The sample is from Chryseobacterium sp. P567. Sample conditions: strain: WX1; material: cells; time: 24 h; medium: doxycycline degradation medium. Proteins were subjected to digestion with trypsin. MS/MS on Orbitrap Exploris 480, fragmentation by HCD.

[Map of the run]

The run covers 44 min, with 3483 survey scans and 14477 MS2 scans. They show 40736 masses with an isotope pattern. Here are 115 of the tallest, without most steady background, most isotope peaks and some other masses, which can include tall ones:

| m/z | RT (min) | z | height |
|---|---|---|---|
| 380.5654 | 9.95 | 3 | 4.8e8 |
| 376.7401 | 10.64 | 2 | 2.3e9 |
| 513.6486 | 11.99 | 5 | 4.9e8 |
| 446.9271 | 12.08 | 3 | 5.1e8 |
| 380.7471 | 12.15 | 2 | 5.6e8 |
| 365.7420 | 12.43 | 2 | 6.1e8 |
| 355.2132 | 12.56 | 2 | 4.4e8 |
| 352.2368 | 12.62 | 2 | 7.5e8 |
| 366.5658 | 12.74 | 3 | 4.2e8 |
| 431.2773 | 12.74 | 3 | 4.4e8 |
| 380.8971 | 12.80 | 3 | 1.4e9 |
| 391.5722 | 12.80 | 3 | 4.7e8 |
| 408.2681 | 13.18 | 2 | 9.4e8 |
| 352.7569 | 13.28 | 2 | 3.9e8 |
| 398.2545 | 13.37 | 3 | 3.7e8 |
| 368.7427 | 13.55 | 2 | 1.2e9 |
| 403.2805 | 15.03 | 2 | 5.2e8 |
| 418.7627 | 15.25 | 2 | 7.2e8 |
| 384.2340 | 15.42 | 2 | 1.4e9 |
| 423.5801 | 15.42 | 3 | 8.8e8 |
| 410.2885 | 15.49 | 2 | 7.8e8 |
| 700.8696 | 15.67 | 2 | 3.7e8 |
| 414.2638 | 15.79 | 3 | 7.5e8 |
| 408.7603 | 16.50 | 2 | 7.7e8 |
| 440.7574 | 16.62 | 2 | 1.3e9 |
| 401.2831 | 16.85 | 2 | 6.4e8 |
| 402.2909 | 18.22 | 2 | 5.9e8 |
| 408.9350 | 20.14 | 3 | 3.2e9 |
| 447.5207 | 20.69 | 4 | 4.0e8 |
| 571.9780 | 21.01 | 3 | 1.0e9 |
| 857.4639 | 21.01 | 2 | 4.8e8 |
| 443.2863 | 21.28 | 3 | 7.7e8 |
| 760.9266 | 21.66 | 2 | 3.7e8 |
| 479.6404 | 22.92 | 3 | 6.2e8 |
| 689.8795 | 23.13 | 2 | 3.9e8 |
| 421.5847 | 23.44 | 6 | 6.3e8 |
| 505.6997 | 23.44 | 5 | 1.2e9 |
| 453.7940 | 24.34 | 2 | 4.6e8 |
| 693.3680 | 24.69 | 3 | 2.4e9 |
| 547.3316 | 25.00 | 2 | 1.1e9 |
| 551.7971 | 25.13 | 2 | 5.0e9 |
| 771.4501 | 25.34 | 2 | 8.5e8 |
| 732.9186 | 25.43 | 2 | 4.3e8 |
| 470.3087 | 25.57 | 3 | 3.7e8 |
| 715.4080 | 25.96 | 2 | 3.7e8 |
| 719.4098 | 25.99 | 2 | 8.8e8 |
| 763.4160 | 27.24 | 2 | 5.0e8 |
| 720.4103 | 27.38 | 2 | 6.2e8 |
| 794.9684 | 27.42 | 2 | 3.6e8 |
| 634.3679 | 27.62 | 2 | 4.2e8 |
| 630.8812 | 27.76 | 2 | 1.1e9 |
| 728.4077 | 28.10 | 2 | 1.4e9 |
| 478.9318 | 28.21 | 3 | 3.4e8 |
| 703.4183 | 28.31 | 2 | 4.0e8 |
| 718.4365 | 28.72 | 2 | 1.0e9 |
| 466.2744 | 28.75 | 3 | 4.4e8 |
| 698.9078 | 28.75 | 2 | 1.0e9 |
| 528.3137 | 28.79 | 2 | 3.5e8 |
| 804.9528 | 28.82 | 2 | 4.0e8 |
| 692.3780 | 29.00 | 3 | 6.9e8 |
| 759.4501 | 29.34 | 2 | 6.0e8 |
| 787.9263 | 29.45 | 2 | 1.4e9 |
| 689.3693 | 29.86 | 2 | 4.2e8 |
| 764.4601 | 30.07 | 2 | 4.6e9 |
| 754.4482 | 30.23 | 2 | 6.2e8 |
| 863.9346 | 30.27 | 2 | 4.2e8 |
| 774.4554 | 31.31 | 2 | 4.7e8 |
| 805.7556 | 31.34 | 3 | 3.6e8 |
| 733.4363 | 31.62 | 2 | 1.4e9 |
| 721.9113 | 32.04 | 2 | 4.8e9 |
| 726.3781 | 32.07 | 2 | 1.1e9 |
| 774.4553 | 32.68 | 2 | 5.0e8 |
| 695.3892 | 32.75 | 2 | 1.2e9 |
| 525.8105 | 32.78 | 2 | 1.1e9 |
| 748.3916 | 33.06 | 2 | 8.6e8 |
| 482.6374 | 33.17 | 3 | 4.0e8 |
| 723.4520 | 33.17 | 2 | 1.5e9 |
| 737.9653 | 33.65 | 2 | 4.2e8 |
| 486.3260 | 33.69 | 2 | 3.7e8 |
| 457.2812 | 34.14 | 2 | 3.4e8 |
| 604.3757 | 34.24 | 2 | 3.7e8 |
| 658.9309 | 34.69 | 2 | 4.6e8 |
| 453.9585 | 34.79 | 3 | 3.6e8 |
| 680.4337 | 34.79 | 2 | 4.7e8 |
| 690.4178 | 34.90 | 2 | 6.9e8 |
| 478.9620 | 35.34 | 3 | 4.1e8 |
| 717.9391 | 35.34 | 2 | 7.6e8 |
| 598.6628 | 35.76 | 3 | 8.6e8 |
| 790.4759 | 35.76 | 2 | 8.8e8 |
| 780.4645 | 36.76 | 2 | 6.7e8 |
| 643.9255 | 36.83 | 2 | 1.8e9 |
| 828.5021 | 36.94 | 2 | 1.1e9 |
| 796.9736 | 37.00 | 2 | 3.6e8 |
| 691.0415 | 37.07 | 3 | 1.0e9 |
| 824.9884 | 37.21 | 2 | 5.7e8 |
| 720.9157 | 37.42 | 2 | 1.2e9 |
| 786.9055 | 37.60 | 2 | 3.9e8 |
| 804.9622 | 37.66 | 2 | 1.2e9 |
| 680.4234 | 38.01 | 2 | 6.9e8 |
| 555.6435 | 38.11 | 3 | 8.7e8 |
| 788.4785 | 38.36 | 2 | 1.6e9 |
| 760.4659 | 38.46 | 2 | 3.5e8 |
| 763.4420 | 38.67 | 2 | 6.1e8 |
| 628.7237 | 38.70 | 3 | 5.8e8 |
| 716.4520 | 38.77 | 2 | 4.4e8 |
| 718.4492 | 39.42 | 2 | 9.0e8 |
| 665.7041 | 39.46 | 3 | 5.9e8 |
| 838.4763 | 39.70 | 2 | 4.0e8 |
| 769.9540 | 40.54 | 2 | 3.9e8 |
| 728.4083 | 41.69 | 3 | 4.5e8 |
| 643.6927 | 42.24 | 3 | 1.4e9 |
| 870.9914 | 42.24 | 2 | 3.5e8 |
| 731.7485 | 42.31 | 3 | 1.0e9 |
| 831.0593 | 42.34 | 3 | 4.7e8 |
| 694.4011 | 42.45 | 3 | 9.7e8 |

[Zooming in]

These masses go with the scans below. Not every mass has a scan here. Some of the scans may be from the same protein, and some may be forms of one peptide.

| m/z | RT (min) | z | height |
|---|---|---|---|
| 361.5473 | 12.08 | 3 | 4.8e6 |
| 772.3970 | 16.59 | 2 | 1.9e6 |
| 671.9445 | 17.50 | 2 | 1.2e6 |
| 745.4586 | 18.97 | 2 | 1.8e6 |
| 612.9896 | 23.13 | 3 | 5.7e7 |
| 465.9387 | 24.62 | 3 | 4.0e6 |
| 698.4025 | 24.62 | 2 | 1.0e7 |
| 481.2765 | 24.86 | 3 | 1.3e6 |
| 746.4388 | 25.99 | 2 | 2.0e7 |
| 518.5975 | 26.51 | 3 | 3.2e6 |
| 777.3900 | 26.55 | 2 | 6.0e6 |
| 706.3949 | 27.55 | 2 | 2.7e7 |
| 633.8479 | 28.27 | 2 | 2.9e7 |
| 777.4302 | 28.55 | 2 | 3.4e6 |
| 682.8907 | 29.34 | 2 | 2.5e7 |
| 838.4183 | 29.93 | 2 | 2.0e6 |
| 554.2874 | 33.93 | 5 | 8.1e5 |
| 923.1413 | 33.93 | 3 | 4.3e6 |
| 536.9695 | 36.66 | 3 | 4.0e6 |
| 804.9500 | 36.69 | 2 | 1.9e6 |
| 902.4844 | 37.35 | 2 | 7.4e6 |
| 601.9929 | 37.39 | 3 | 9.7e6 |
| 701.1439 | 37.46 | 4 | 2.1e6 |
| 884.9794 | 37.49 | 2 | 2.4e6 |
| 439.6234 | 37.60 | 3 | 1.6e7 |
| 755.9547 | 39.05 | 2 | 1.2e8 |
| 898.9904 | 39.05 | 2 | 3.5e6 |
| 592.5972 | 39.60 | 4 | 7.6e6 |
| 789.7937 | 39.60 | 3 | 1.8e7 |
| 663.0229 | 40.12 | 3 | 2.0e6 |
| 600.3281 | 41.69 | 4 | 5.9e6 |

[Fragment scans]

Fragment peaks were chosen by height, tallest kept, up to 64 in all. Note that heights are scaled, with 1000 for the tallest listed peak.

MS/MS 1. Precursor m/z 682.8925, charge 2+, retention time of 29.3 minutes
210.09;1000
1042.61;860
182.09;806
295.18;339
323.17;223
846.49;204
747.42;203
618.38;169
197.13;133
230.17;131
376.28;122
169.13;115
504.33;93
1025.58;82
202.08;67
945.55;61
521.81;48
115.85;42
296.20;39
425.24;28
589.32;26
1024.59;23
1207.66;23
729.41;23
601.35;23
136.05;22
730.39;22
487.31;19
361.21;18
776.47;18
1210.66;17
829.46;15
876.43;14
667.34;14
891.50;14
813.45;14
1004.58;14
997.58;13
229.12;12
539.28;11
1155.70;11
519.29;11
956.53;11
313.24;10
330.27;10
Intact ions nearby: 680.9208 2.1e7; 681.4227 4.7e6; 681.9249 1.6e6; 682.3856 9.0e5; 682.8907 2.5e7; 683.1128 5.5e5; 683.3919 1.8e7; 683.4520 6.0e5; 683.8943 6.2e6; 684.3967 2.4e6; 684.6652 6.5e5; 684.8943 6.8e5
Matched peaks:
y1: 376.28
y5: 776.47
y6: 891.50
y7: 1004.58
b1: 361.21
b3: 589.32
b6: 876.43
whole tag: 230.17
Proposed sequence: (+229.16)-MIDEGTIK(+229.16)
Confidence in the match: possible, 45%
Close rivals: (+229.16)-MIDTGEIK(+229.16) - unlikely, 20%

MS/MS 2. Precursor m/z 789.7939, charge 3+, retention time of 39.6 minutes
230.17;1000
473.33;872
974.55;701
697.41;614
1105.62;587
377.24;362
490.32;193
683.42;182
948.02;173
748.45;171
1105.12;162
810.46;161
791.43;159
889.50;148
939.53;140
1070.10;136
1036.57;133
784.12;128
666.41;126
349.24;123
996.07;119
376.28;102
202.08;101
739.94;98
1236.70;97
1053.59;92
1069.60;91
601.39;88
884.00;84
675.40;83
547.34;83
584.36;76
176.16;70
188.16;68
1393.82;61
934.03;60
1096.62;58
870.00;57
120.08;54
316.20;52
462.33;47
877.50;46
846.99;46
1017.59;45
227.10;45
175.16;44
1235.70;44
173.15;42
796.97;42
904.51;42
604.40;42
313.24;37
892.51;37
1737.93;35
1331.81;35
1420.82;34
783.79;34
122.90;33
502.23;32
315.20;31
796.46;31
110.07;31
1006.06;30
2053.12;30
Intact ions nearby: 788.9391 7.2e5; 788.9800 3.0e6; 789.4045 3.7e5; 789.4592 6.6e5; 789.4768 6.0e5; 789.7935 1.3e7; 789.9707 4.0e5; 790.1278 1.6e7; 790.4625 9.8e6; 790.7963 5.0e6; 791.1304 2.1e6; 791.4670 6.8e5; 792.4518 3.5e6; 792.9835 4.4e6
Matched peaks:
y1: 376.28
y2: 473.33
y3: 601.39
y4: 748.45
y5: 877.50
y6: 974.55
y7: 1331.81
y7^2: 666.41
y8^2: 739.94
y10^2: 846.99
y12^2: 939.53
y13^2: 996.07
b1: 377.24
b2: 490.32
b3: 547.34
b4: 675.40
b6: 889.50
b7: 1036.57
b8: 1393.82
b8^2: 697.41
b10^2: 810.46
b11^2: 884.00
b12^2: 948.02
y3-NH3: 584.36
a1: 349.24
a2: 462.33
p-H2O^3: 783.79
p-NH3^3: 784.12
internal PE: 227.10
internal PEFQ: 502.23
internal VFK(+229.16): 604.40
imm. F: 120.08
whole tag: 230.17
Proposed sequence: (+229.16)-FLGQDVFK(+229.16)PEFQPK(+229.16)
Confidence in the match: confident, 99%
Close rivals: none close

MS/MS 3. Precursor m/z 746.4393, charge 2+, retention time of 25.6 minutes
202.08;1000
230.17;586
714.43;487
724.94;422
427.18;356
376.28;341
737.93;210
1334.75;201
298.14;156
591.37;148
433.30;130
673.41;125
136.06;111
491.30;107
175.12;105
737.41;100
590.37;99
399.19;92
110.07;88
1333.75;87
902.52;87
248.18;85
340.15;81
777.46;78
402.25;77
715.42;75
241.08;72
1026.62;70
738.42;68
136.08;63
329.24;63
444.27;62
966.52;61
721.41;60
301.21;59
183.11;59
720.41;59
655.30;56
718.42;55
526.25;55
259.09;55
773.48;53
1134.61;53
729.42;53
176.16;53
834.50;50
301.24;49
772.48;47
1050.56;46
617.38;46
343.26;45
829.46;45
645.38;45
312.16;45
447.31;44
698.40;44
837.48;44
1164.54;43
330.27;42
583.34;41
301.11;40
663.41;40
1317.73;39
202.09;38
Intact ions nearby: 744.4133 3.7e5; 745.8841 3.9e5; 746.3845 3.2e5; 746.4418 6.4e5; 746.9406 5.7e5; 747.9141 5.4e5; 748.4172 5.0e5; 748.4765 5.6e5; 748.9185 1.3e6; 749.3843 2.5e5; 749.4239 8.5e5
Matched peaks:
y1: 175.12
y5: 663.41
y6: 777.46
y9: 1134.61
b4: 715.42
b5: 829.46
a1: 330.27
p-NH3^2: 737.93
imm. Y: 136.08
whole tag: 230.17
Proposed sequence: K(+229.16)IEDNYVILR
Confidence in the match: possible, 45%
Close rivals: (+229.16)-KIEDNYVILR - unlikely, 5%

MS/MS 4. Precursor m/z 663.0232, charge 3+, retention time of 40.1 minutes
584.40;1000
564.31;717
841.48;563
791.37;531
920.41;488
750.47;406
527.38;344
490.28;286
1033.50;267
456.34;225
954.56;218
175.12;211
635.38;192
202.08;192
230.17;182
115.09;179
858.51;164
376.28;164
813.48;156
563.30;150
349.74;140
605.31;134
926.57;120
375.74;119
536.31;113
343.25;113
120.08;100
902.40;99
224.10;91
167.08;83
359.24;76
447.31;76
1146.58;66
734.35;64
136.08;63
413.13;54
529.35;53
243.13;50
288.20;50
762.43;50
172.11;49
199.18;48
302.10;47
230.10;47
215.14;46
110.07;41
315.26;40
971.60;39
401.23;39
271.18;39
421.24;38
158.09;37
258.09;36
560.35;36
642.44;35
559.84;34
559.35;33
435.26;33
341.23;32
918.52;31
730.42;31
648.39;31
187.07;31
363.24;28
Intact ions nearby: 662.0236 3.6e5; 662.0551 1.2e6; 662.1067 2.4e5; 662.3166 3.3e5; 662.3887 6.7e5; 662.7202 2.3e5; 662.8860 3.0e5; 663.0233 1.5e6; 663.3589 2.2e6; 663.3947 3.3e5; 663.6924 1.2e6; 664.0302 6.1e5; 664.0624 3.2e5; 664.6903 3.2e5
Matched peaks:
y1: 175.12
y2: 288.20
y3: 359.24
y4: 490.28
y5: 605.31
y6: 734.35
y7: 791.37
y8: 920.41
y9: 1033.50
y10: 1146.58
b1: 343.25
b2: 456.34
b3: 527.38
b4: 584.40
b6: 841.48
b7: 954.56
y1-NH3: 158.09
y2-NH3: 271.18
y3-H2O: 341.23
y8-H2O: 902.40
a1: 315.26
a6: 813.48
a7: 926.57
internal EG: 187.07
internal IE-CO: 215.14
internal PC(+57.02)-CO: 230.10
internal IE: 243.13
internal PC(+57.02): 258.09
internal GED: 302.10
whole tag: 230.17
Proposed sequence: (+229.16)-LIAGPC(+57.02)IIEGEDMALR
Confidence in the match: confident, 99%
Close rivals: none close

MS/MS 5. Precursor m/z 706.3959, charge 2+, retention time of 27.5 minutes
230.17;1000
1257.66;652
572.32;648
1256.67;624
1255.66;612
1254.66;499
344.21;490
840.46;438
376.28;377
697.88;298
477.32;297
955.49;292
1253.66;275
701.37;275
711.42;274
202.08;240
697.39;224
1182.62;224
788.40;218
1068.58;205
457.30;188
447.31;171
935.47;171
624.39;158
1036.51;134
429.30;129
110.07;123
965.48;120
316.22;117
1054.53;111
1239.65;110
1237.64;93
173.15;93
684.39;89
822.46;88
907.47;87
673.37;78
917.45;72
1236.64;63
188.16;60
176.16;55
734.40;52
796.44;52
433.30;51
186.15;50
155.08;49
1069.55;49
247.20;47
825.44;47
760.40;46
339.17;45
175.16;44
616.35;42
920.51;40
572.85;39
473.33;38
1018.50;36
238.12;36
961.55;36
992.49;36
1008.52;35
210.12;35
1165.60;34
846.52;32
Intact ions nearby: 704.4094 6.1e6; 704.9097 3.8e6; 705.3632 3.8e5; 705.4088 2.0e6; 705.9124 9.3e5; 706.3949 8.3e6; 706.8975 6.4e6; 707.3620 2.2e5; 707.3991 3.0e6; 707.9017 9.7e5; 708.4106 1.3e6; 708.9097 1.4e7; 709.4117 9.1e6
Matched peaks:
y1: 376.28
y2: 477.32
y3: 624.39
y4: 711.42
y5: 840.46
y6: 955.49
b2: 457.30
b3: 572.32
b4: 701.37
b5: 788.40
b6: 935.47
b7: 1036.51
y5-H2O: 822.46
b6-H2O: 917.45
b7-H2O: 1018.50
a2: 429.30
a4: 673.37
a5: 760.40
a6: 907.47
a7: 1008.52
p-H2O^2: 697.39
p-NH3^2: 697.88
whole tag: 230.17
Proposed sequence: (+229.16)-INDESFTK(+229.16)
Confidence in the match: likely, 80%
Close rivals: (+229.16)-NIDESFTK(+229.16) - unlikely, 20%

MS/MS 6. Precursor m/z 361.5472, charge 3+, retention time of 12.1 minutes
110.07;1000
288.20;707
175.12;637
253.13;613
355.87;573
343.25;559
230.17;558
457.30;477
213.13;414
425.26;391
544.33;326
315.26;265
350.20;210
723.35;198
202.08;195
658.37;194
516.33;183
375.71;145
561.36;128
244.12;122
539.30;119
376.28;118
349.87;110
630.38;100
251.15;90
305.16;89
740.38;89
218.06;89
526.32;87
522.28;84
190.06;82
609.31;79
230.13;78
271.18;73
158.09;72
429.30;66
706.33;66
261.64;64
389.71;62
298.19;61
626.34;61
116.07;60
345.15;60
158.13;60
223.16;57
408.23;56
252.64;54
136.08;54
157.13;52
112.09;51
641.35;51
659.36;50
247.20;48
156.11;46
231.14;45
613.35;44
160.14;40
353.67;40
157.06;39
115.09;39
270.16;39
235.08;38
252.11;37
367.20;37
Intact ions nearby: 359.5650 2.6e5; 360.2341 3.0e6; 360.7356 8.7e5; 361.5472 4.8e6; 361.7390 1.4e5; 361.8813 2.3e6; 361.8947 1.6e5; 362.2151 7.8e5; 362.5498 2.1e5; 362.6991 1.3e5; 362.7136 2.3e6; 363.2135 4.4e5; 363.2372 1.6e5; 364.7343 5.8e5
Matched peaks:
y1: 175.12
y2: 288.20
y3: 425.26
y3^2: 213.13
y4: 539.30
y4^2: 270.16
y5: 626.34
y6: 740.38
b1: 343.25
b2: 457.30
b3: 544.33
b4: 658.37
y1-NH3: 158.09
y2-NH3: 271.18
y3-NH3: 408.23
y4-NH3: 522.28
y4-NH3^2: 261.64
y5-NH3: 609.31
y5-NH3^2: 305.16
y6-NH3: 723.35
b3-H2O: 526.32
b4-NH3: 641.35
b5-NH3^2: 389.71
a1: 315.26
a2: 429.30
a3: 516.33
a4: 630.38
p-NH3^3: 355.87
internal HL-CO: 223.16
internal HL: 251.15
internal NH: 252.11
imm. H: 110.07
imm. R-NH3: 112.09
whole tag: 230.17
Proposed sequence: (+229.16)-INSNHLR
Confidence in the match: confident, 99%
Close rivals: none close

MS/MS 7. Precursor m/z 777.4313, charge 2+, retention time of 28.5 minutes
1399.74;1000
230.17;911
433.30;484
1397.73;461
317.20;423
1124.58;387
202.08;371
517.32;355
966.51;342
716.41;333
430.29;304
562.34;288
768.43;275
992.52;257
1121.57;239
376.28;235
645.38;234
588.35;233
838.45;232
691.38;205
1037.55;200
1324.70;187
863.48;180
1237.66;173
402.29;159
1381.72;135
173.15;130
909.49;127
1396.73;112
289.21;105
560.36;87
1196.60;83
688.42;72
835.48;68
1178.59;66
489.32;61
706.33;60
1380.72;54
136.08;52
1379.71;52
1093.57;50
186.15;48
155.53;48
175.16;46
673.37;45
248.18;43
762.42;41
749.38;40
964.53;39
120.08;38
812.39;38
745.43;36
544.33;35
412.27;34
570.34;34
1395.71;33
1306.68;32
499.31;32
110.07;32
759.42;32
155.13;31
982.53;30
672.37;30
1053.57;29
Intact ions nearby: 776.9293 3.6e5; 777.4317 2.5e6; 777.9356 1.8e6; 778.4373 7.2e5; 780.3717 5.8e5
Matched peaks:
y1: 376.28
y2: 433.30
y3: 562.34
y4: 691.38
y5: 838.45
y6: 909.49
y7: 966.51
y8: 1037.55
y9: 1124.58
y10: 1237.66
b1: 317.20
b2: 430.29
b3: 517.32
b4: 588.35
b5: 645.38
b6: 716.41
b7: 863.48
b8: 992.52
b9: 1121.57
b10: 1178.59
y3-H2O: 544.33
y4-H2O: 673.37
b2-H2O: 412.27
b3-H2O: 499.31
b4-H2O: 570.34
a1: 289.21
a2: 402.29
a3: 489.32
a4: 560.36
a6: 688.42
a8: 964.53
a9: 1093.57
p-H2O^2: 768.43
imm. F: 120.08
whole tag: 230.17
Proposed sequence: (+229.16)-SLSAGAFEEGK(+229.16)
Confidence in the match: confident, 99%
Close rivals: none close

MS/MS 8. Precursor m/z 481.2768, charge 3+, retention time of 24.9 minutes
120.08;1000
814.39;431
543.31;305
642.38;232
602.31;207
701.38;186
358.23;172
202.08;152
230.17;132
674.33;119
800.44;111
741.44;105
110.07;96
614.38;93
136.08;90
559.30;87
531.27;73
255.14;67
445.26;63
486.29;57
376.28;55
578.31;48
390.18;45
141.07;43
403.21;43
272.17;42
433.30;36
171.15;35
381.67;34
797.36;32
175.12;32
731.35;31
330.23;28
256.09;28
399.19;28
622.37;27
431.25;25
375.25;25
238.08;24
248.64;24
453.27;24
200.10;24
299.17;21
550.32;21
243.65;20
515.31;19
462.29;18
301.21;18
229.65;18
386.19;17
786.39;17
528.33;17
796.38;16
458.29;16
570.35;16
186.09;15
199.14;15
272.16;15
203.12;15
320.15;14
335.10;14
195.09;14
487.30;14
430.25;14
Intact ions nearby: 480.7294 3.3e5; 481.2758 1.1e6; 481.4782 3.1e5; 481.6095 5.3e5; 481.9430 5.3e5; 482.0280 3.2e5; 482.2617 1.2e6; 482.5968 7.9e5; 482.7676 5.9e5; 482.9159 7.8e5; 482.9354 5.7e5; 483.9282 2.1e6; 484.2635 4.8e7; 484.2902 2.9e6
Matched peaks:
y1: 175.12
y2: 272.17
y3: 403.21
y4: 531.27
y5: 602.31
y6: 701.38
y7: 800.44
b1: 301.21
b2: 358.23
b3: 486.29
b4: 543.31
b5: 642.38
b6: 741.44
y2-NH3: 255.14
y3-NH3: 386.19
a2: 330.23
a3: 458.29
a5: 614.38
internal VAQ: 299.17
whole tag: 230.17
Proposed sequence: (+229.16)-AGQGVVVAQMPR
Confidence in the match: confident, 99%
Close rivals: none close

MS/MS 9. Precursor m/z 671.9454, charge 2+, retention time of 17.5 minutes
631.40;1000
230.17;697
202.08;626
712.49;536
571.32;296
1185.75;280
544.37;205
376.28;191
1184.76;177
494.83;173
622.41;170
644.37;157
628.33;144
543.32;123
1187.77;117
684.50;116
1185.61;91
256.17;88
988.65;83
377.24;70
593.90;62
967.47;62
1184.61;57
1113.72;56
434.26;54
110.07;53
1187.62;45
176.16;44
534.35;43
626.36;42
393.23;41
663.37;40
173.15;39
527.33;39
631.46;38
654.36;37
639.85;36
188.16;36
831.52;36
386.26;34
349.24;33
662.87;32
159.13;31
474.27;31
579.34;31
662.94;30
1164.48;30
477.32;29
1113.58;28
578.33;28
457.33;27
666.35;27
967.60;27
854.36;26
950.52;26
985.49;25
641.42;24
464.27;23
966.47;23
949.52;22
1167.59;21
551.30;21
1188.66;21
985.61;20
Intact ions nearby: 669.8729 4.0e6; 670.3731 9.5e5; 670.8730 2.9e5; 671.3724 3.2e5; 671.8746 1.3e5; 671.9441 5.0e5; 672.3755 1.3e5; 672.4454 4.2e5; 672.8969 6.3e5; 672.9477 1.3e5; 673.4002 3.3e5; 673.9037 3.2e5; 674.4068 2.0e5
Matched peaks:
y1: 376.28
y2: 477.32
y3: 534.35
y4: 631.40
y5: 988.65
y5^2: 494.83
y6^2: 544.37
y7^2: 593.90
y8^2: 622.41
b3: 256.17
b5: 712.49
a5: 684.50
p-H2O^2: 662.94
whole tag: 230.17
Proposed sequence: VGVVK(+229.16)PGTK(+229.16)
Confidence in the match: confident, 99%
Close rivals: none close

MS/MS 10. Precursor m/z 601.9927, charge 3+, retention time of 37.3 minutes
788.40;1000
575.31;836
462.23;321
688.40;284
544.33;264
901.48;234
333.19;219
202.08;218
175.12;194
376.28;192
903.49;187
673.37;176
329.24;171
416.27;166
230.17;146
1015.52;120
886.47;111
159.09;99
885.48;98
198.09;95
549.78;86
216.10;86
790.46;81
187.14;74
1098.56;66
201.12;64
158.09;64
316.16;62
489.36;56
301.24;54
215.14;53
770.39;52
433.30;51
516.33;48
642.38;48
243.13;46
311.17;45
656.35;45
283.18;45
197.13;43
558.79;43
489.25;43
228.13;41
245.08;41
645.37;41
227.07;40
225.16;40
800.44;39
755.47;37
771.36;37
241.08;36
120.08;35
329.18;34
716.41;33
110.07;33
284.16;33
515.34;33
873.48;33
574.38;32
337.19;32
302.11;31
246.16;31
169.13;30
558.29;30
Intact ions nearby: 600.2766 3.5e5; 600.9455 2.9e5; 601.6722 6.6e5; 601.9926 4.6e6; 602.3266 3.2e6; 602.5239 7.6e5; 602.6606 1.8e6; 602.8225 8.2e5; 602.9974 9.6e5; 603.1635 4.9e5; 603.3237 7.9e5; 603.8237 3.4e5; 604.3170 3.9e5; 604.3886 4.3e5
Matched peaks:
y1: 175.12
y2: 246.16
y3: 333.19
y4: 462.23
y5: 575.31
y6: 688.40
y8: 903.49
b1: 329.24
b2: 416.27
b3: 544.33
b4: 673.37
b5: 788.40
b6: 901.48
b7: 1015.52
y1-NH3: 158.09
y3-NH3: 316.16
y5-NH3: 558.29
y8-H2O: 885.48
y8-NH3: 886.47
b4-NH3: 656.35
b5-H2O: 770.39
b5-NH3: 771.36
b8-H2O: 1098.56
a1: 301.24
a3: 516.33
a4: 645.37
a6: 873.48
internal TI-CO: 187.14
internal TI-H2O: 197.13
internal SQ-H2O: 198.09
internal TI: 215.14
internal SQ: 216.10
internal ED-H2O: 227.07
internal LN: 228.13
internal LE: 243.13
internal ED: 245.08
internal LNT-H2O: 311.17
internal LNT: 329.18
whole tag: 230.17
Proposed sequence: (+229.16)-VSQEDLNTILESAR
Confidence in the match: confident, 99%
Close rivals: none close

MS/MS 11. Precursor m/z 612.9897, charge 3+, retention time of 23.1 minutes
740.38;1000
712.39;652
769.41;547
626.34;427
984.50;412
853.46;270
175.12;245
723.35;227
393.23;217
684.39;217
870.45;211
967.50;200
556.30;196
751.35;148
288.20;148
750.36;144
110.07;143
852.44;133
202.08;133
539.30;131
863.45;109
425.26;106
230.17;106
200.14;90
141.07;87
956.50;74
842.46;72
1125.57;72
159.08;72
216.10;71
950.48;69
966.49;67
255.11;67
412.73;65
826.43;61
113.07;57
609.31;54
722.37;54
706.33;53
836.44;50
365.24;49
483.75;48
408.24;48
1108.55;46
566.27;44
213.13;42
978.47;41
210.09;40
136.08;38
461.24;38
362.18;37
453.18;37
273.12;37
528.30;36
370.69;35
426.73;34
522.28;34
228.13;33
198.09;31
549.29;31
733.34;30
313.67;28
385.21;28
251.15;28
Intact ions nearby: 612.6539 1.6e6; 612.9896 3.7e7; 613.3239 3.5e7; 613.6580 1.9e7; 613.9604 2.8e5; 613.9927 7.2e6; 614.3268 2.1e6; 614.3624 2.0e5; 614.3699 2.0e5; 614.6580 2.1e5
Against scan 6, the neutral mass is about 754.33 Da heavier. Shared peaks include scan 6's y1, y2, y3, y3^2, y4, y5 and y6.
Matched peaks:
y1: 175.12
y2: 288.20
y3: 425.26
y3^2: 213.13
y4: 539.30
y5: 626.34
y5^2: 313.67
y6: 740.38
y6^2: 370.69
y7: 853.46
y8: 967.50
y10: 1125.57
b1: 393.23
b2: 556.30
b4: 712.39
b5: 769.41
b6: 870.45
b7: 984.50
y3-NH3: 408.24
y4-NH3: 522.28
y5-NH3: 609.31
y6-H2O: 722.37
y6-NH3: 723.35
y6-NH3^2: 362.18
y7-NH3: 836.44
y8-NH3: 950.48
y10-NH3: 1108.55
b6-H2O: 852.44
b7-H2O: 966.49
a1: 365.24
a2: 528.30
a4: 684.39
a6: 842.46
a7: 956.50
internal GT-H2O: 141.07
internal GT: 159.08
internal TN-H2O: 198.09
internal NI-CO: 200.14
internal TN: 216.10
internal NI: 228.13
internal HL: 251.15
internal GTN-H2O: 255.11
internal GTN: 273.12
internal NSNH: 453.18
imm. H: 110.07
imm. Y: 136.08
whole tag: 230.17
Proposed sequence: (+229.16)-YYGVGTNINSNHLR
Confidence in the match: confident, 99%
Close rivals: none close

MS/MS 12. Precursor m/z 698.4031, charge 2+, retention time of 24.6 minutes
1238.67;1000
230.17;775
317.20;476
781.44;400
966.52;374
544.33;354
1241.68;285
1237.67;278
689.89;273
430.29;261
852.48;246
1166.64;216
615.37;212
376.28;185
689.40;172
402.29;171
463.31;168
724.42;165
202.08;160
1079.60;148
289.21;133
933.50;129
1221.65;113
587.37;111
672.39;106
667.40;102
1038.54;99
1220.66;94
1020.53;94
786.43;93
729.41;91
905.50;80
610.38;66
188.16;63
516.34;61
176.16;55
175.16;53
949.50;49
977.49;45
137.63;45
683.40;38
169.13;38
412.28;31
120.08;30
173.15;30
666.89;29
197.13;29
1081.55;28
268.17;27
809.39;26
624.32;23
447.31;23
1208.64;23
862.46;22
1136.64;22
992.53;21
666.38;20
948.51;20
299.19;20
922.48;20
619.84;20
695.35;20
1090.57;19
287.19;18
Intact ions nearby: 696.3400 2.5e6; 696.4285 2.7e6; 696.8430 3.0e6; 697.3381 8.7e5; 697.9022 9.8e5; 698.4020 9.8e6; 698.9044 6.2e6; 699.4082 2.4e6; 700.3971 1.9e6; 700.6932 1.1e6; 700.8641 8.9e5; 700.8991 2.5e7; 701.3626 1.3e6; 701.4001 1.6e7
Matched peaks:
y1: 376.28
y2: 463.31
y3: 610.38
y4: 667.40
y5: 724.42
y6: 781.44
y7: 852.48
y8: 966.52
y9: 1079.60
b1: 317.20
b2: 430.29
b3: 544.33
b4: 615.37
b5: 672.39
b6: 729.41
b7: 786.43
b8: 933.50
b9: 1020.53
y8-H2O: 948.51
y8-NH3: 949.50
b2-H2O: 412.28
a1: 289.21
a2: 402.29
a3: 516.34
a4: 587.37
a8: 905.50
a9: 992.53
p-H2O^2: 689.40
p-NH3^2: 689.89
imm. F: 120.08
whole tag: 230.17
Proposed sequence: (+229.16)-SINAGGGFSK(+229.16)
Confidence in the match: confident, 99%
Close rivals: none close

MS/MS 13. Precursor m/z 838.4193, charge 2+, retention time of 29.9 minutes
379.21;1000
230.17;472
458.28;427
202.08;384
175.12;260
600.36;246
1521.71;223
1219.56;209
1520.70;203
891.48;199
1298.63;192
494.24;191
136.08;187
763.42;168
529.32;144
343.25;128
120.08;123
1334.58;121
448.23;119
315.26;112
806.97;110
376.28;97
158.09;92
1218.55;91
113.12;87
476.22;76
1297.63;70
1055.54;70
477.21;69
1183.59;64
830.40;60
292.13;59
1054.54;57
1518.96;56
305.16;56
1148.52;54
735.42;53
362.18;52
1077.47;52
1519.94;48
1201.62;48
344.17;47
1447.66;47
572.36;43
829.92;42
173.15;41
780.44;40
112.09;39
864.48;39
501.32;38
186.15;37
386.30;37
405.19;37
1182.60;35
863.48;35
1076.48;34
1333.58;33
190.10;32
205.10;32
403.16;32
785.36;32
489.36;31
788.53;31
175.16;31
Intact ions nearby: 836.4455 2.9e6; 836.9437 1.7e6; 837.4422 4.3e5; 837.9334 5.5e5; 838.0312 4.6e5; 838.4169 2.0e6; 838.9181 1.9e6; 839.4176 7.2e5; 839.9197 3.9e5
Matched peaks:
y1: 175.12
y3: 379.21
y4: 494.24
y6: 785.36
y8: 1076.48
y10: 1218.55
y11: 1333.58
b1: 343.25
b2: 458.28
b3: 529.32
b4: 600.36
b5: 763.42
b6: 891.48
b7: 1054.54
b8: 1182.60
b9: 1297.63
y1-NH3: 158.09
y2-NH3: 305.16
y3-NH3: 362.18
y4-H2O: 476.22
y4-NH3: 477.21
a1: 315.26
a3: 501.32
a4: 572.36
a5: 735.42
a6: 863.48
internal GF: 205.10
internal YQ: 292.13
imm. R-NH3: 112.09
imm. F: 120.08
imm. Y: 136.08
whole tag: 230.17
a6+i: 864.48
b7+i: 1055.54
Proposed sequence: (+229.16)-LN(+0.98)AAYQYQN(+0.98)GFR
Confidence in the match: confident, 99%
Close rivals: none close

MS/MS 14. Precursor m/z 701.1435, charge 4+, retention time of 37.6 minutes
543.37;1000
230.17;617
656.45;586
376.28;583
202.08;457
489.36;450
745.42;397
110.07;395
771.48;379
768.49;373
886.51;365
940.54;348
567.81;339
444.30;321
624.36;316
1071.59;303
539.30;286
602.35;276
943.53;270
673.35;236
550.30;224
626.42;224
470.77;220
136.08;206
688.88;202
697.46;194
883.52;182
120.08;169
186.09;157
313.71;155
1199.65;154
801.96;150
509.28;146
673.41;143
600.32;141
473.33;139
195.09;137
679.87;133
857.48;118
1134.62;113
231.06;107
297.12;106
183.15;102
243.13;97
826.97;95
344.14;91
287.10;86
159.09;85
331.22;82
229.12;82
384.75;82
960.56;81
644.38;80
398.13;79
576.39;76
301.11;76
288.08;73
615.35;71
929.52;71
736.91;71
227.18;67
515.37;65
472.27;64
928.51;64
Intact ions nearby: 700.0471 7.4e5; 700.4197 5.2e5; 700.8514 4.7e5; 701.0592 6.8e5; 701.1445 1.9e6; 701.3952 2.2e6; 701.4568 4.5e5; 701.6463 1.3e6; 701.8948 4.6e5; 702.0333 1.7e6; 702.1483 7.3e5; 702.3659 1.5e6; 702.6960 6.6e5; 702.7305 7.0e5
Matched peaks:
y1: 376.28
y2: 489.36
y3: 626.42
y3^2: 313.71
y4: 697.46
y5: 768.49
y5^2: 384.75
y6: 883.52
y7: 940.54
y7^2: 470.77
y8^2: 539.30
y9: 1134.62
y9^2: 567.81
y10^2: 624.36
y11^2: 688.88
y12^2: 745.42
y13^2: 801.96
b1: 331.22
b2: 444.30
b3: 543.37
b4: 656.45
b5: 771.48
b6: 886.51
b7: 943.53
b8: 1071.59
b9: 1199.65
y11-H2O^2: 679.87
y14-NH3^2: 857.48
a3: 515.37
internal GQ: 186.09
internal GH: 195.09
internal IL: 227.18
internal ID: 229.12
internal DD: 231.06
internal LE: 243.13
internal DDG: 288.08
internal DGQ: 301.11
internal IDD: 344.14
imm. H: 110.07
whole tag: 230.17
Proposed sequence: (+229.16)-TLVIDDGQQILEIGHGN(+0.98)AAHLK(+229.16)
Confidence in the match: confident, 99%
Close rivals: none close

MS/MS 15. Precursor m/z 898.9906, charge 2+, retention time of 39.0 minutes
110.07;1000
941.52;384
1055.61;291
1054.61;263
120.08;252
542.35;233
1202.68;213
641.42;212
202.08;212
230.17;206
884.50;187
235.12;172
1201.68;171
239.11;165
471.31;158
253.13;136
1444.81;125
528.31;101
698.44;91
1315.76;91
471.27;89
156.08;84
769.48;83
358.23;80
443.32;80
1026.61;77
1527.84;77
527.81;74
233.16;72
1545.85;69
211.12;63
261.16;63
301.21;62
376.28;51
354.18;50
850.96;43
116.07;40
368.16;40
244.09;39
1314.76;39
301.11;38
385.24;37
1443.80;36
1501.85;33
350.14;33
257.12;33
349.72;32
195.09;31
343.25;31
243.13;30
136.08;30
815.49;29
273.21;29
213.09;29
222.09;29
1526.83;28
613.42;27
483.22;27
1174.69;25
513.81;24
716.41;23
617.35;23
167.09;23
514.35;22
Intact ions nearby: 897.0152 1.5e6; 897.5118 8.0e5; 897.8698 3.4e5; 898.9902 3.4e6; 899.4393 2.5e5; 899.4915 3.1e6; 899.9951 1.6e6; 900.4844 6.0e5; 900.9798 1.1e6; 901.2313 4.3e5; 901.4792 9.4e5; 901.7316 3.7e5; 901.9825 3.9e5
Matched peaks:
y1: 116.07
y2: 253.13
y3: 354.18
y4: 483.22
b1: 301.21
b2: 358.23
b3: 471.31
b4: 542.35
b5: 641.42
b6: 698.44
b7: 769.48
b8: 884.50
b9: 941.52
b10: 1054.61
b11: 1201.68
b12: 1314.76
b13: 1443.80
y2-H2O: 235.12
b14-H2O: 1526.83
a1: 273.21
a3: 443.32
a4: 514.35
a5: 613.42
a10: 1026.61
internal TH-CO: 211.12
internal LF-CO: 233.16
internal TH: 239.11
internal IE: 243.13
internal GAD: 244.09
internal LF: 261.16
internal GADG: 301.11
internal ETH-H2O: 350.14
internal ETH: 368.16
imm. H: 110.07
imm. F: 120.08
whole tag: 230.17
b10+i: 1055.61
b11+i: 1202.68
Proposed sequence: (+229.16)-AGIAVGADGLFIETHP
Confidence in the match: possible, 50%
Close rivals: (+229.16)-AGIAVGADGIFIETHP - possible, 50%

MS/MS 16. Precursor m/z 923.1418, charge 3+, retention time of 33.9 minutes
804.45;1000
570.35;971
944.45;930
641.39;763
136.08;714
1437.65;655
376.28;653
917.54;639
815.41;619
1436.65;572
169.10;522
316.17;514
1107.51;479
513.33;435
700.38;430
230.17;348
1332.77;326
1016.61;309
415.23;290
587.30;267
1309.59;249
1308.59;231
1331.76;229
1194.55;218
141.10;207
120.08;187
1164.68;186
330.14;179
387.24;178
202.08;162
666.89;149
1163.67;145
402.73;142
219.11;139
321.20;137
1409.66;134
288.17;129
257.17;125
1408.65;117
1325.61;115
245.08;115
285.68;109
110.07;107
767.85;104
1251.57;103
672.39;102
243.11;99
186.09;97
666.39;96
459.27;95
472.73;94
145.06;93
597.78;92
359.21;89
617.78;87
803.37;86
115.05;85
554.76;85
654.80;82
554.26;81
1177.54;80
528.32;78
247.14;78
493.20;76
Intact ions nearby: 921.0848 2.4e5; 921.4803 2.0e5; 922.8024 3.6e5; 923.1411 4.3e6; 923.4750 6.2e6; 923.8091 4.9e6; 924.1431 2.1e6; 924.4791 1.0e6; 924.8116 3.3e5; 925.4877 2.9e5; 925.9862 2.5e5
Matched peaks:
y1: 376.28
y2: 513.33
y2^2: 257.17
y3: 570.35
y3^2: 285.68
y4: 641.39
y4^2: 321.20
y5: 804.45
y5^2: 402.73
y6: 917.54
y6^2: 459.27
y7: 1016.61
y8: 1163.67
y10: 1331.76
y10^2: 666.39
b1: 359.21
b3: 587.30
b4: 700.38
b5: 815.41
b6: 944.45
b7: 1107.51
b8: 1194.55
b9: 1251.57
b10: 1308.59
b11: 1436.65
a4: 672.39
a11: 1408.65
internal GG: 115.05
internal PA-CO: 141.10
internal SG: 145.06
internal PA: 169.10
internal GQ: 186.09
internal GGQ: 243.11
internal DE: 245.08
internal FV: 247.14
internal PAF: 316.17
internal SGGQ: 330.14
internal PAFV: 415.23
internal PAFVI: 528.32
imm. H: 110.07
imm. F: 120.08
imm. Y: 136.08
whole tag: 230.17
y10^2+i: 666.89
y8+i: 1164.68
b10+i: 1309.59
y10+i: 1332.77
a11+i: 1409.66
b11+i: 1437.65
Proposed sequence: (+229.16)-ENNIDEYSGGQPAFVIYAGHK(+229.16)
Confidence in the match: confident, 99%
Close rivals: none close

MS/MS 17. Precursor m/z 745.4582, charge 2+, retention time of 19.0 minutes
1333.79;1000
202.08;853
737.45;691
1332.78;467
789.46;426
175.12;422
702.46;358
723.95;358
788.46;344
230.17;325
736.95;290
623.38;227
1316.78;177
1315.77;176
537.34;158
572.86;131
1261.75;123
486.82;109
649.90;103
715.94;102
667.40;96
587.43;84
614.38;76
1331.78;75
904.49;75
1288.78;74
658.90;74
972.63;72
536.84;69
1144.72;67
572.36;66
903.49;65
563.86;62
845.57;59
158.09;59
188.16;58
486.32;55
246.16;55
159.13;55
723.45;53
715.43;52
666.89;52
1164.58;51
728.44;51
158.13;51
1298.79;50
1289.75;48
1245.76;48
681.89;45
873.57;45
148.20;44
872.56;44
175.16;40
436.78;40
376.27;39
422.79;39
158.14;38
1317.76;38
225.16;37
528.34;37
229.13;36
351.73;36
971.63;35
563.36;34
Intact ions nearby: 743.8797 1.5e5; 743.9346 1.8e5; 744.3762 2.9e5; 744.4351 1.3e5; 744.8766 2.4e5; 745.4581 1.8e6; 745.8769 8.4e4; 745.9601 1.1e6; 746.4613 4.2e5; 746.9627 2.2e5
Matched peaks:
y1: 175.12
y2: 246.16
y8: 788.46
y9: 903.49
b1: 587.43
b2: 702.46
b4: 872.56
b5: 971.63
b5^2: 486.32
b6^2: 536.84
b7^2: 572.36
y1-NH3: 158.09
y2-NH3: 229.13
b7-H2O^2: 563.36
whole tag: 230.17
b4+i: 873.57
Proposed sequence: (+229.16)-K(+229.16)DGIVTATAR
Confidence in the match: probable, 95%
Close rivals: none close

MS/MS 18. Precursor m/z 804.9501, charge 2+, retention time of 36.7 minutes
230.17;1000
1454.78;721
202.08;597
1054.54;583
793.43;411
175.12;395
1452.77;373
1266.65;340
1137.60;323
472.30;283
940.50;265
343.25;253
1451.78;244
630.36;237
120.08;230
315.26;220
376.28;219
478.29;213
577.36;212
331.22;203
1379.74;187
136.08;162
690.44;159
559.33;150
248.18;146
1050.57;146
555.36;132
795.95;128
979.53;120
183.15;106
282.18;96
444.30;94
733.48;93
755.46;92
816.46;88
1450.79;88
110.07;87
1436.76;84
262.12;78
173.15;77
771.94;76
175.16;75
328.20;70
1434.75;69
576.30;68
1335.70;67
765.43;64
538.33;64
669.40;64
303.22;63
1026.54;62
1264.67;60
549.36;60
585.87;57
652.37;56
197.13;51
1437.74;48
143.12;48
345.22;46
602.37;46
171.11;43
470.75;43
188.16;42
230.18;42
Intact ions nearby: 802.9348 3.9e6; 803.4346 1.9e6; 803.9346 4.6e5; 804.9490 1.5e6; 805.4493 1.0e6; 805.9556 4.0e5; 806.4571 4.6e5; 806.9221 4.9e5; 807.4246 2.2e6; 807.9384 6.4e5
Matched peaks:
y1: 175.12
y3: 345.22
y5: 555.36
y6: 669.40
y7: 816.46
y8: 979.53
y9: 1050.57
y10: 1137.60
y11: 1266.65
b1: 343.25
b2: 472.30
b3: 559.33
b4: 630.36
b5: 793.43
b6: 940.50
b7: 1054.54
b9: 1264.67
b10: 1335.70
y3-NH3: 328.20
y5-NH3: 538.33
y6-NH3: 652.37
a1: 315.26
a2: 444.30
a4: 602.37
a5: 765.43
a7: 1026.54
p-H2O^2: 795.95
internal AV-CO: 143.12
internal AV: 171.11
internal FN: 262.12
internal PIA: 282.18
imm. F: 120.08
imm. Y: 136.08
whole tag: 230.17
Proposed sequence: (+229.16)-LESAYFNPIAVR
Confidence in the match: confident, 99%
Close rivals: none close

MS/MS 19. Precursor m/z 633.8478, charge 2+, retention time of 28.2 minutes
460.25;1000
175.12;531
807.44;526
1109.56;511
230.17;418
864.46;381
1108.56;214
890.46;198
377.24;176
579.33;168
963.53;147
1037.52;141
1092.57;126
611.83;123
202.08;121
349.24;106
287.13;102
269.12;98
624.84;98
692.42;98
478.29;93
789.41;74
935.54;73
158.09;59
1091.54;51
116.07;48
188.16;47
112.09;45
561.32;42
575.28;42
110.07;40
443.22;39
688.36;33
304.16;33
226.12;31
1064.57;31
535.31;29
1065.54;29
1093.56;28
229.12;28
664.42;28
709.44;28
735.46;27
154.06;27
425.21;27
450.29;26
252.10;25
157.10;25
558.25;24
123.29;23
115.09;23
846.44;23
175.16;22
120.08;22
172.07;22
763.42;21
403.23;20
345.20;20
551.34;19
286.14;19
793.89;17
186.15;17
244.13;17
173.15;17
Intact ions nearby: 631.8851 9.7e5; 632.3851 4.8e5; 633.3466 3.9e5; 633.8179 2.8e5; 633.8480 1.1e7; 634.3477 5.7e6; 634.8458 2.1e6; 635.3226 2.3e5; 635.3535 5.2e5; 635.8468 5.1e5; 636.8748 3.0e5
Matched peaks:
y1: 175.12
y2: 304.16
y3: 403.23
y4: 460.25
y5: 575.28
y6: 688.36
y7: 789.41
y8: 890.46
b1: 377.24
b2: 478.29
b3: 579.33
b4: 692.42
b5: 807.44
b6: 864.46
b7: 963.53
b8: 1092.57
y1-NH3: 158.09
y2-NH3: 287.13
y4-NH3: 443.22
y5-NH3: 558.25
b3-H2O: 561.32
a1: 349.24
a2: 450.29
a3: 551.34
a4: 664.42
a7: 935.54
p-H2O^2: 624.84
internal GV: 157.10
internal LD: 229.12
internal LDG: 286.14
imm. R-NH3: 112.09
imm. F: 120.08
whole tag: 230.17
Proposed sequence: (+229.16)-FTTLDGVER
Confidence in the match: confident, 99%
Close rivals: none close

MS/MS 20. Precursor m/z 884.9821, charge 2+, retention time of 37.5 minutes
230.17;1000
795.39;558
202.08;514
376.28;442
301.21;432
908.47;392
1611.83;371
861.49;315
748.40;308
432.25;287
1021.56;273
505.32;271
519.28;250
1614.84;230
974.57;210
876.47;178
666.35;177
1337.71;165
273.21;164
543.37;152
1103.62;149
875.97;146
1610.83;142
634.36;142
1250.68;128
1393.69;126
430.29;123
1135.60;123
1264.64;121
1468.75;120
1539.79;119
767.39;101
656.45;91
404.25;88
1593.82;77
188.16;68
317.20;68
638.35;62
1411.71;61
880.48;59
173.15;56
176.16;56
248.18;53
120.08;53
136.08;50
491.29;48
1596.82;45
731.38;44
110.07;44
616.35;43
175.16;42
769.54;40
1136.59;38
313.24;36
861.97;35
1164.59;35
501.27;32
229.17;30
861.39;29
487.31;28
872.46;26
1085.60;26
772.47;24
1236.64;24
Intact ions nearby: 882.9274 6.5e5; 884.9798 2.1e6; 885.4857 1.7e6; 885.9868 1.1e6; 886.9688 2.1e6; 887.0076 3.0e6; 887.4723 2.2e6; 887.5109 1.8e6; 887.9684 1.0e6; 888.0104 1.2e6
Matched peaks:
y1: 376.28
y2: 505.32
y3: 634.36
y4: 748.40
y5: 861.49
y6: 974.57
y7: 1103.62
y8: 1250.68
y9: 1337.71
y10: 1468.75
b1: 301.21
b2: 432.25
b3: 519.28
b4: 666.35
b5: 795.39
b6: 908.47
b7: 1021.56
b8: 1135.60
b9: 1264.64
b10: 1393.69
y2-H2O: 487.31
y3-H2O: 616.35
y4-NH3: 731.38
y7-H2O: 1085.60
b3-H2O: 501.27
a1: 273.21
a2: 404.25
a3: 491.29
a4: 638.35
a5: 767.39
a6: 880.48
a9: 1236.64
p-H2O^2: 875.97
p-NH3^2: 876.47
imm. F: 120.08
whole tag: 230.17
Proposed sequence: (+229.16)-AMSFELLNEEK(+229.16)
Confidence in the match: confident, 99%
Close rivals: none close

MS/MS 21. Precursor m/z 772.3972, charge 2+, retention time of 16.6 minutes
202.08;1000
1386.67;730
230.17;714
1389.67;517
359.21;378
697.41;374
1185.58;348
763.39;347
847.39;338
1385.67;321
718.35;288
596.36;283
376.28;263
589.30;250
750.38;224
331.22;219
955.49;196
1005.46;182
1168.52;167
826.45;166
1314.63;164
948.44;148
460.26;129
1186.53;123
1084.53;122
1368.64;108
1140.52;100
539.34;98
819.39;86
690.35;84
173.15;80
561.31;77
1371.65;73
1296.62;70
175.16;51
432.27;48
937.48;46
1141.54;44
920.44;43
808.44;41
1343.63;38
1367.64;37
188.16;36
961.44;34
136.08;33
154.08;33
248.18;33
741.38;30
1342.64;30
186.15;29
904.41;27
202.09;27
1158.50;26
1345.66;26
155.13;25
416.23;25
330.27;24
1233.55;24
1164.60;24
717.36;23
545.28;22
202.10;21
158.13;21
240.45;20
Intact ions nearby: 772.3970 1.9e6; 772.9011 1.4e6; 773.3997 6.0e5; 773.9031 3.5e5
Matched peaks:
y1: 376.28
y2: 539.34
y3: 596.36
y4: 697.41
y5: 826.45
y6: 955.49
y7: 1084.53
y8: 1185.58
b1: 359.21
b2: 460.26
b3: 589.30
b4: 718.35
b5: 847.39
b6: 948.44
b7: 1005.46
b8: 1168.52
y5-H2O: 808.44
y6-H2O: 937.48
a1: 331.22
a2: 432.27
a3: 561.31
a4: 690.35
a5: 819.39
a6: 920.44
a8: 1140.52
p-H2O^2: 763.39
imm. Y: 136.08
whole tag: 230.17
Proposed sequence: (+229.16)-ETEEETGYK(+229.16)
Confidence in the match: confident, 99%
Close rivals: none close

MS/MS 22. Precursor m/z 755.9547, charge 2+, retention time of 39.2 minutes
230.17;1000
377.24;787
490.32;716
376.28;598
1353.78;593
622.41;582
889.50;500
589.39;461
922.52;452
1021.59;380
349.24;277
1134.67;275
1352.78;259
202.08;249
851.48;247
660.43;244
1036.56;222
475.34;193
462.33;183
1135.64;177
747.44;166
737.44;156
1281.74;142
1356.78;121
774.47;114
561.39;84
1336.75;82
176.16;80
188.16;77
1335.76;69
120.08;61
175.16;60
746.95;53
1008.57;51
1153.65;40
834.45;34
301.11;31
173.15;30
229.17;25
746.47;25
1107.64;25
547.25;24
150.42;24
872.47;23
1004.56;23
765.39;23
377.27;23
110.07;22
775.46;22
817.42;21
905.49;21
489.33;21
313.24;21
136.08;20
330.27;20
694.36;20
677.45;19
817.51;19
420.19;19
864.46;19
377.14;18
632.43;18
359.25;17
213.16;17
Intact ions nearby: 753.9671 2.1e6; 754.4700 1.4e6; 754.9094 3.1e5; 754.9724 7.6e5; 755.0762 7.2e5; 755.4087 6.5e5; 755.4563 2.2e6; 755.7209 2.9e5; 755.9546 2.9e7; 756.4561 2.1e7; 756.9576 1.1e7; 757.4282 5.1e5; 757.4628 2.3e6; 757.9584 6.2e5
Matched peaks:
y1: 376.28
y2: 475.34
y3: 622.41
y4: 737.44
y5: 851.48
y6: 922.52
y7: 1021.59
y8: 1134.67
b1: 377.24
b2: 490.32
b3: 589.39
b4: 660.43
b5: 774.47
b6: 889.50
b7: 1036.56
b8: 1135.64
y1-NH3: 359.25
y5-NH3: 834.45
y6-NH3: 905.49
y7-NH3: 1004.56
b6-NH3: 872.47
a1: 349.24
a2: 462.33
a3: 561.39
a4: 632.43
a5: 746.47
a7: 1008.57
a8: 1107.64
p-H2O^2: 746.95
p-NH3^2: 747.44
internal IV: 213.16
internal AND: 301.11
internal NDF: 377.14
imm. F: 120.08
whole tag: 230.17
Proposed sequence: (+229.16)-FIVANDFVK(+229.16)
Confidence in the match: confident, 99%
Close rivals: none close

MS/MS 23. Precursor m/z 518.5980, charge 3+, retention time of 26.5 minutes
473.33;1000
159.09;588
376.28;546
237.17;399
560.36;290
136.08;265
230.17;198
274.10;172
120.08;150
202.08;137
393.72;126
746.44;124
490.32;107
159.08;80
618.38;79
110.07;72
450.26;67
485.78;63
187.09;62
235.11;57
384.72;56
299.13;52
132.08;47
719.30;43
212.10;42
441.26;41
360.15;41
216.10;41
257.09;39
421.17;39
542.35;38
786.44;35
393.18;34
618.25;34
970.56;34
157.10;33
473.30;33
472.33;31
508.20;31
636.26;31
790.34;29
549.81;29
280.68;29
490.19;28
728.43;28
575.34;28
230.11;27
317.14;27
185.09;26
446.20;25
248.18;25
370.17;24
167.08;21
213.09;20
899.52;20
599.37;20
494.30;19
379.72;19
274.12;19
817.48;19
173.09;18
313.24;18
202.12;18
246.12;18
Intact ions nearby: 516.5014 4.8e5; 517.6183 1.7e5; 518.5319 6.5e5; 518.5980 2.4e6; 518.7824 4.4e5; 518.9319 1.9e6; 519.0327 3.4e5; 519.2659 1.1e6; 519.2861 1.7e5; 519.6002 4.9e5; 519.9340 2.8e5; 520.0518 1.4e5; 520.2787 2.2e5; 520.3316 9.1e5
Matched peaks:
y1: 376.28
y2: 473.33
y2^2: 237.17
y3: 560.36
y3^2: 280.68
y4: 746.44
y5: 817.48
b2: 159.08
b3: 274.10
b4: 421.17
b5: 508.20
b6: 636.26
y3-H2O: 542.35
y4-H2O: 728.43
b5-H2O: 490.19
b6-H2O: 618.25
b7-H2O: 719.30
b8-H2O: 790.34
a4: 393.18
internal SP-CO: 157.10
internal SP-H2O: 167.08
internal TA: 173.09
internal SP: 185.09
internal QT-CO: 202.12
internal QT-H2O: 212.10
internal SQ: 216.10
internal QT: 230.11
internal FS: 235.11
internal WS-CO: 246.12
internal WS: 274.12
internal SQT-H2O: 299.13
internal SQT: 317.14
internal TAWS: 446.20
imm. F: 120.08
imm. W: 159.09
whole tag: 230.17
Proposed sequence: TGDFSQTAWSPK(+229.16)
Confidence in the match: confident, 99%
Close rivals: none close

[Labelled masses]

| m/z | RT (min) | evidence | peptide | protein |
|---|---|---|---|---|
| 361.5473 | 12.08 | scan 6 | (+229.16)-INSNHLR | Hotdog fold thioesterase (A0A411DJ00) |
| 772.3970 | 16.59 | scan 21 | (+229.16)-ETEEETGYK(+229.16) | nudK |
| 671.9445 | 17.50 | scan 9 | VGVVK(+229.16)PGTK(+229.16) | pheT |
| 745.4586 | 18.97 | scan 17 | (+229.16)-K(+229.16)DGIVTATAR | Hotdog fold thioesterase (A0A411DJ00) |
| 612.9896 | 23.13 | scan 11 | (+229.16)-YYGVGTNINSNHLR | Hotdog fold thioesterase (A0A411DJ00) |
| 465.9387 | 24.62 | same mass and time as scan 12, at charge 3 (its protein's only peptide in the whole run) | (+229.16)-SINAGGGFSK(+229.16) | Outer membrane protein beta-barrel domain-containing protein (A0A411DJK1) (rests on one peptide) |
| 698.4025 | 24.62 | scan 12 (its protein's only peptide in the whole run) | (+229.16)-SINAGGGFSK(+229.16) | Outer membrane protein beta-barrel domain-containing protein (A0A411DJK1) (rests on one peptide) |
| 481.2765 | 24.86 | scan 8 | (+229.16)-AGQGVVVAQMPR | TonB-dependent siderophore receptor (A0A411DMP3) |
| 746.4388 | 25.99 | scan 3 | K(+229.16)IEDNYVILR (only a guess) | pheT, if the peptide is right |
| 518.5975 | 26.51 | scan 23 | TGDFSQTAWSPK(+229.16) | TonB-dependent siderophore receptor (A0A411DMP3) |
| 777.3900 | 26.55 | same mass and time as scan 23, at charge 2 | TGDFSQTAWSPK(+229.16) | TonB-dependent siderophore receptor (A0A411DMP3) |
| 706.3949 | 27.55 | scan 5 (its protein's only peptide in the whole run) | (+229.16)-INDESFTK(+229.16) (uncertain) | Immunity protein 26 (A0AAJ1VJ74), if the peptide is right (rests on one peptide) |
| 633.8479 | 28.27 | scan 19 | (+229.16)-FTTLDGVER | pheT |
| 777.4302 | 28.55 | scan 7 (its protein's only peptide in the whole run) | (+229.16)-SLSAGAFEEGK(+229.16) | GNAT family N-acetyltransferase (A0A411DI80) (rests on one peptide) |
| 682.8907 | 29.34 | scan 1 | (+229.16)-MIDEGTIK(+229.16) (only a guess) | gldJ, if the peptide is right |
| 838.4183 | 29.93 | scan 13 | (+229.16)-LN(+0.98)AAYQYQN(+0.98)GFR | TonB-dependent siderophore receptor (A0A411DMP3) |
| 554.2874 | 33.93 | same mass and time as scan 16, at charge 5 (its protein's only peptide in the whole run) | (+229.16)-ENNIDEYSGGQPAFVIYAGHK(+229.16) | TIR domain-containing protein (A0A1N7KQS3) (rests on one peptide) |
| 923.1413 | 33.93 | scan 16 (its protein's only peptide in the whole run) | (+229.16)-ENNIDEYSGGQPAFVIYAGHK(+229.16) | TIR domain-containing protein (A0A1N7KQS3) (rests on one peptide) |
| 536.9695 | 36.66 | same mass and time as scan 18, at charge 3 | (+229.16)-LESAYFNPIAVR | pheT |
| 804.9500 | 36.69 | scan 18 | (+229.16)-LESAYFNPIAVR | pheT |
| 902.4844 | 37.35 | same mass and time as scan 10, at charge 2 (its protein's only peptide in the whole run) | (+229.16)-VSQEDLNTILESAR | NAD(P)H-dependent oxidoreductase (A0A411DLQ3) (rests on one peptide) |
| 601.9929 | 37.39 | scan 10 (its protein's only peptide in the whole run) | (+229.16)-VSQEDLNTILESAR | NAD(P)H-dependent oxidoreductase (A0A411DLQ3) (rests on one peptide) |
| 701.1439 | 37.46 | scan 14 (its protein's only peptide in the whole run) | (+229.16)-TLVIDDGQQILEIGHGN(+0.98)AAHLK(+229.16) | Class I SAM-dependent methyltransferase (A0A411DLR3) (rests on one peptide) |
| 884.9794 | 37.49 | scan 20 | (+229.16)-AMSFELLNEEK(+229.16) | pheT |
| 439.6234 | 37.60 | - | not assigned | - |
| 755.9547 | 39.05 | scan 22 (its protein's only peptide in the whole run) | (+229.16)-FIVANDFVK(+229.16) | rplP (rests on one peptide) |
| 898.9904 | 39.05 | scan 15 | (+229.16)-AGIAVGADGLFIETHP (I or L uncertain) | 3-deoxy-8-phosphooctulonate synthase (A0AAD0YUP7) |
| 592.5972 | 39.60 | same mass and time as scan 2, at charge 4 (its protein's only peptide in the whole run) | (+229.16)-FLGQDVFK(+229.16)PEFQPK(+229.16) | Alkaline phosphatase family protein (A0A411DU18) (rests on one peptide) |
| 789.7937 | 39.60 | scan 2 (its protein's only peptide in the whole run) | (+229.16)-FLGQDVFK(+229.16)PEFQPK(+229.16) | Alkaline phosphatase family protein (A0A411DU18) (rests on one peptide) |
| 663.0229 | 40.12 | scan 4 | (+229.16)-LIAGPC(+57.02)IIEGEDMALR | 3-deoxy-8-phosphooctulonate synthase (A0AAD0YUP7) |
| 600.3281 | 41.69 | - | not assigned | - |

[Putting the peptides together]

- Scans 4 and 15: 2 peptides of 3-deoxy-8-phosphooctulonate synthase (EG352_03935, A0AAD0YUP7, Chryseobacterium indologenes). These scans cover residues 18-33 and 221-236 of its 269 residues.
- Scans 6, 11 and 17: 3 peptides of Hotdog fold thioesterase (EU348_03820, A0A411DJ00, Chryseobacterium indologenes). These scans cover residues 82-95 and 98-107 of its 142 residues.
- Scans 8, 13 and 23: 3 peptides of TonB-dependent siderophore receptor (EU348_10515, A0A411DMP3, Chryseobacterium indologenes). These scans cover residues 286-297, 569-580 and 801-812 of its 822 residues.
- Scans 9, 18, 19 and 20: 4 peptides of Phenylalanine--tRNA ligase beta subunit (pheT, A0A411DMG8, Chryseobacterium indologenes). These scans cover residues 292-309, 348-359 and 762-772 of its 800 residues. Scan 3 may belong here too.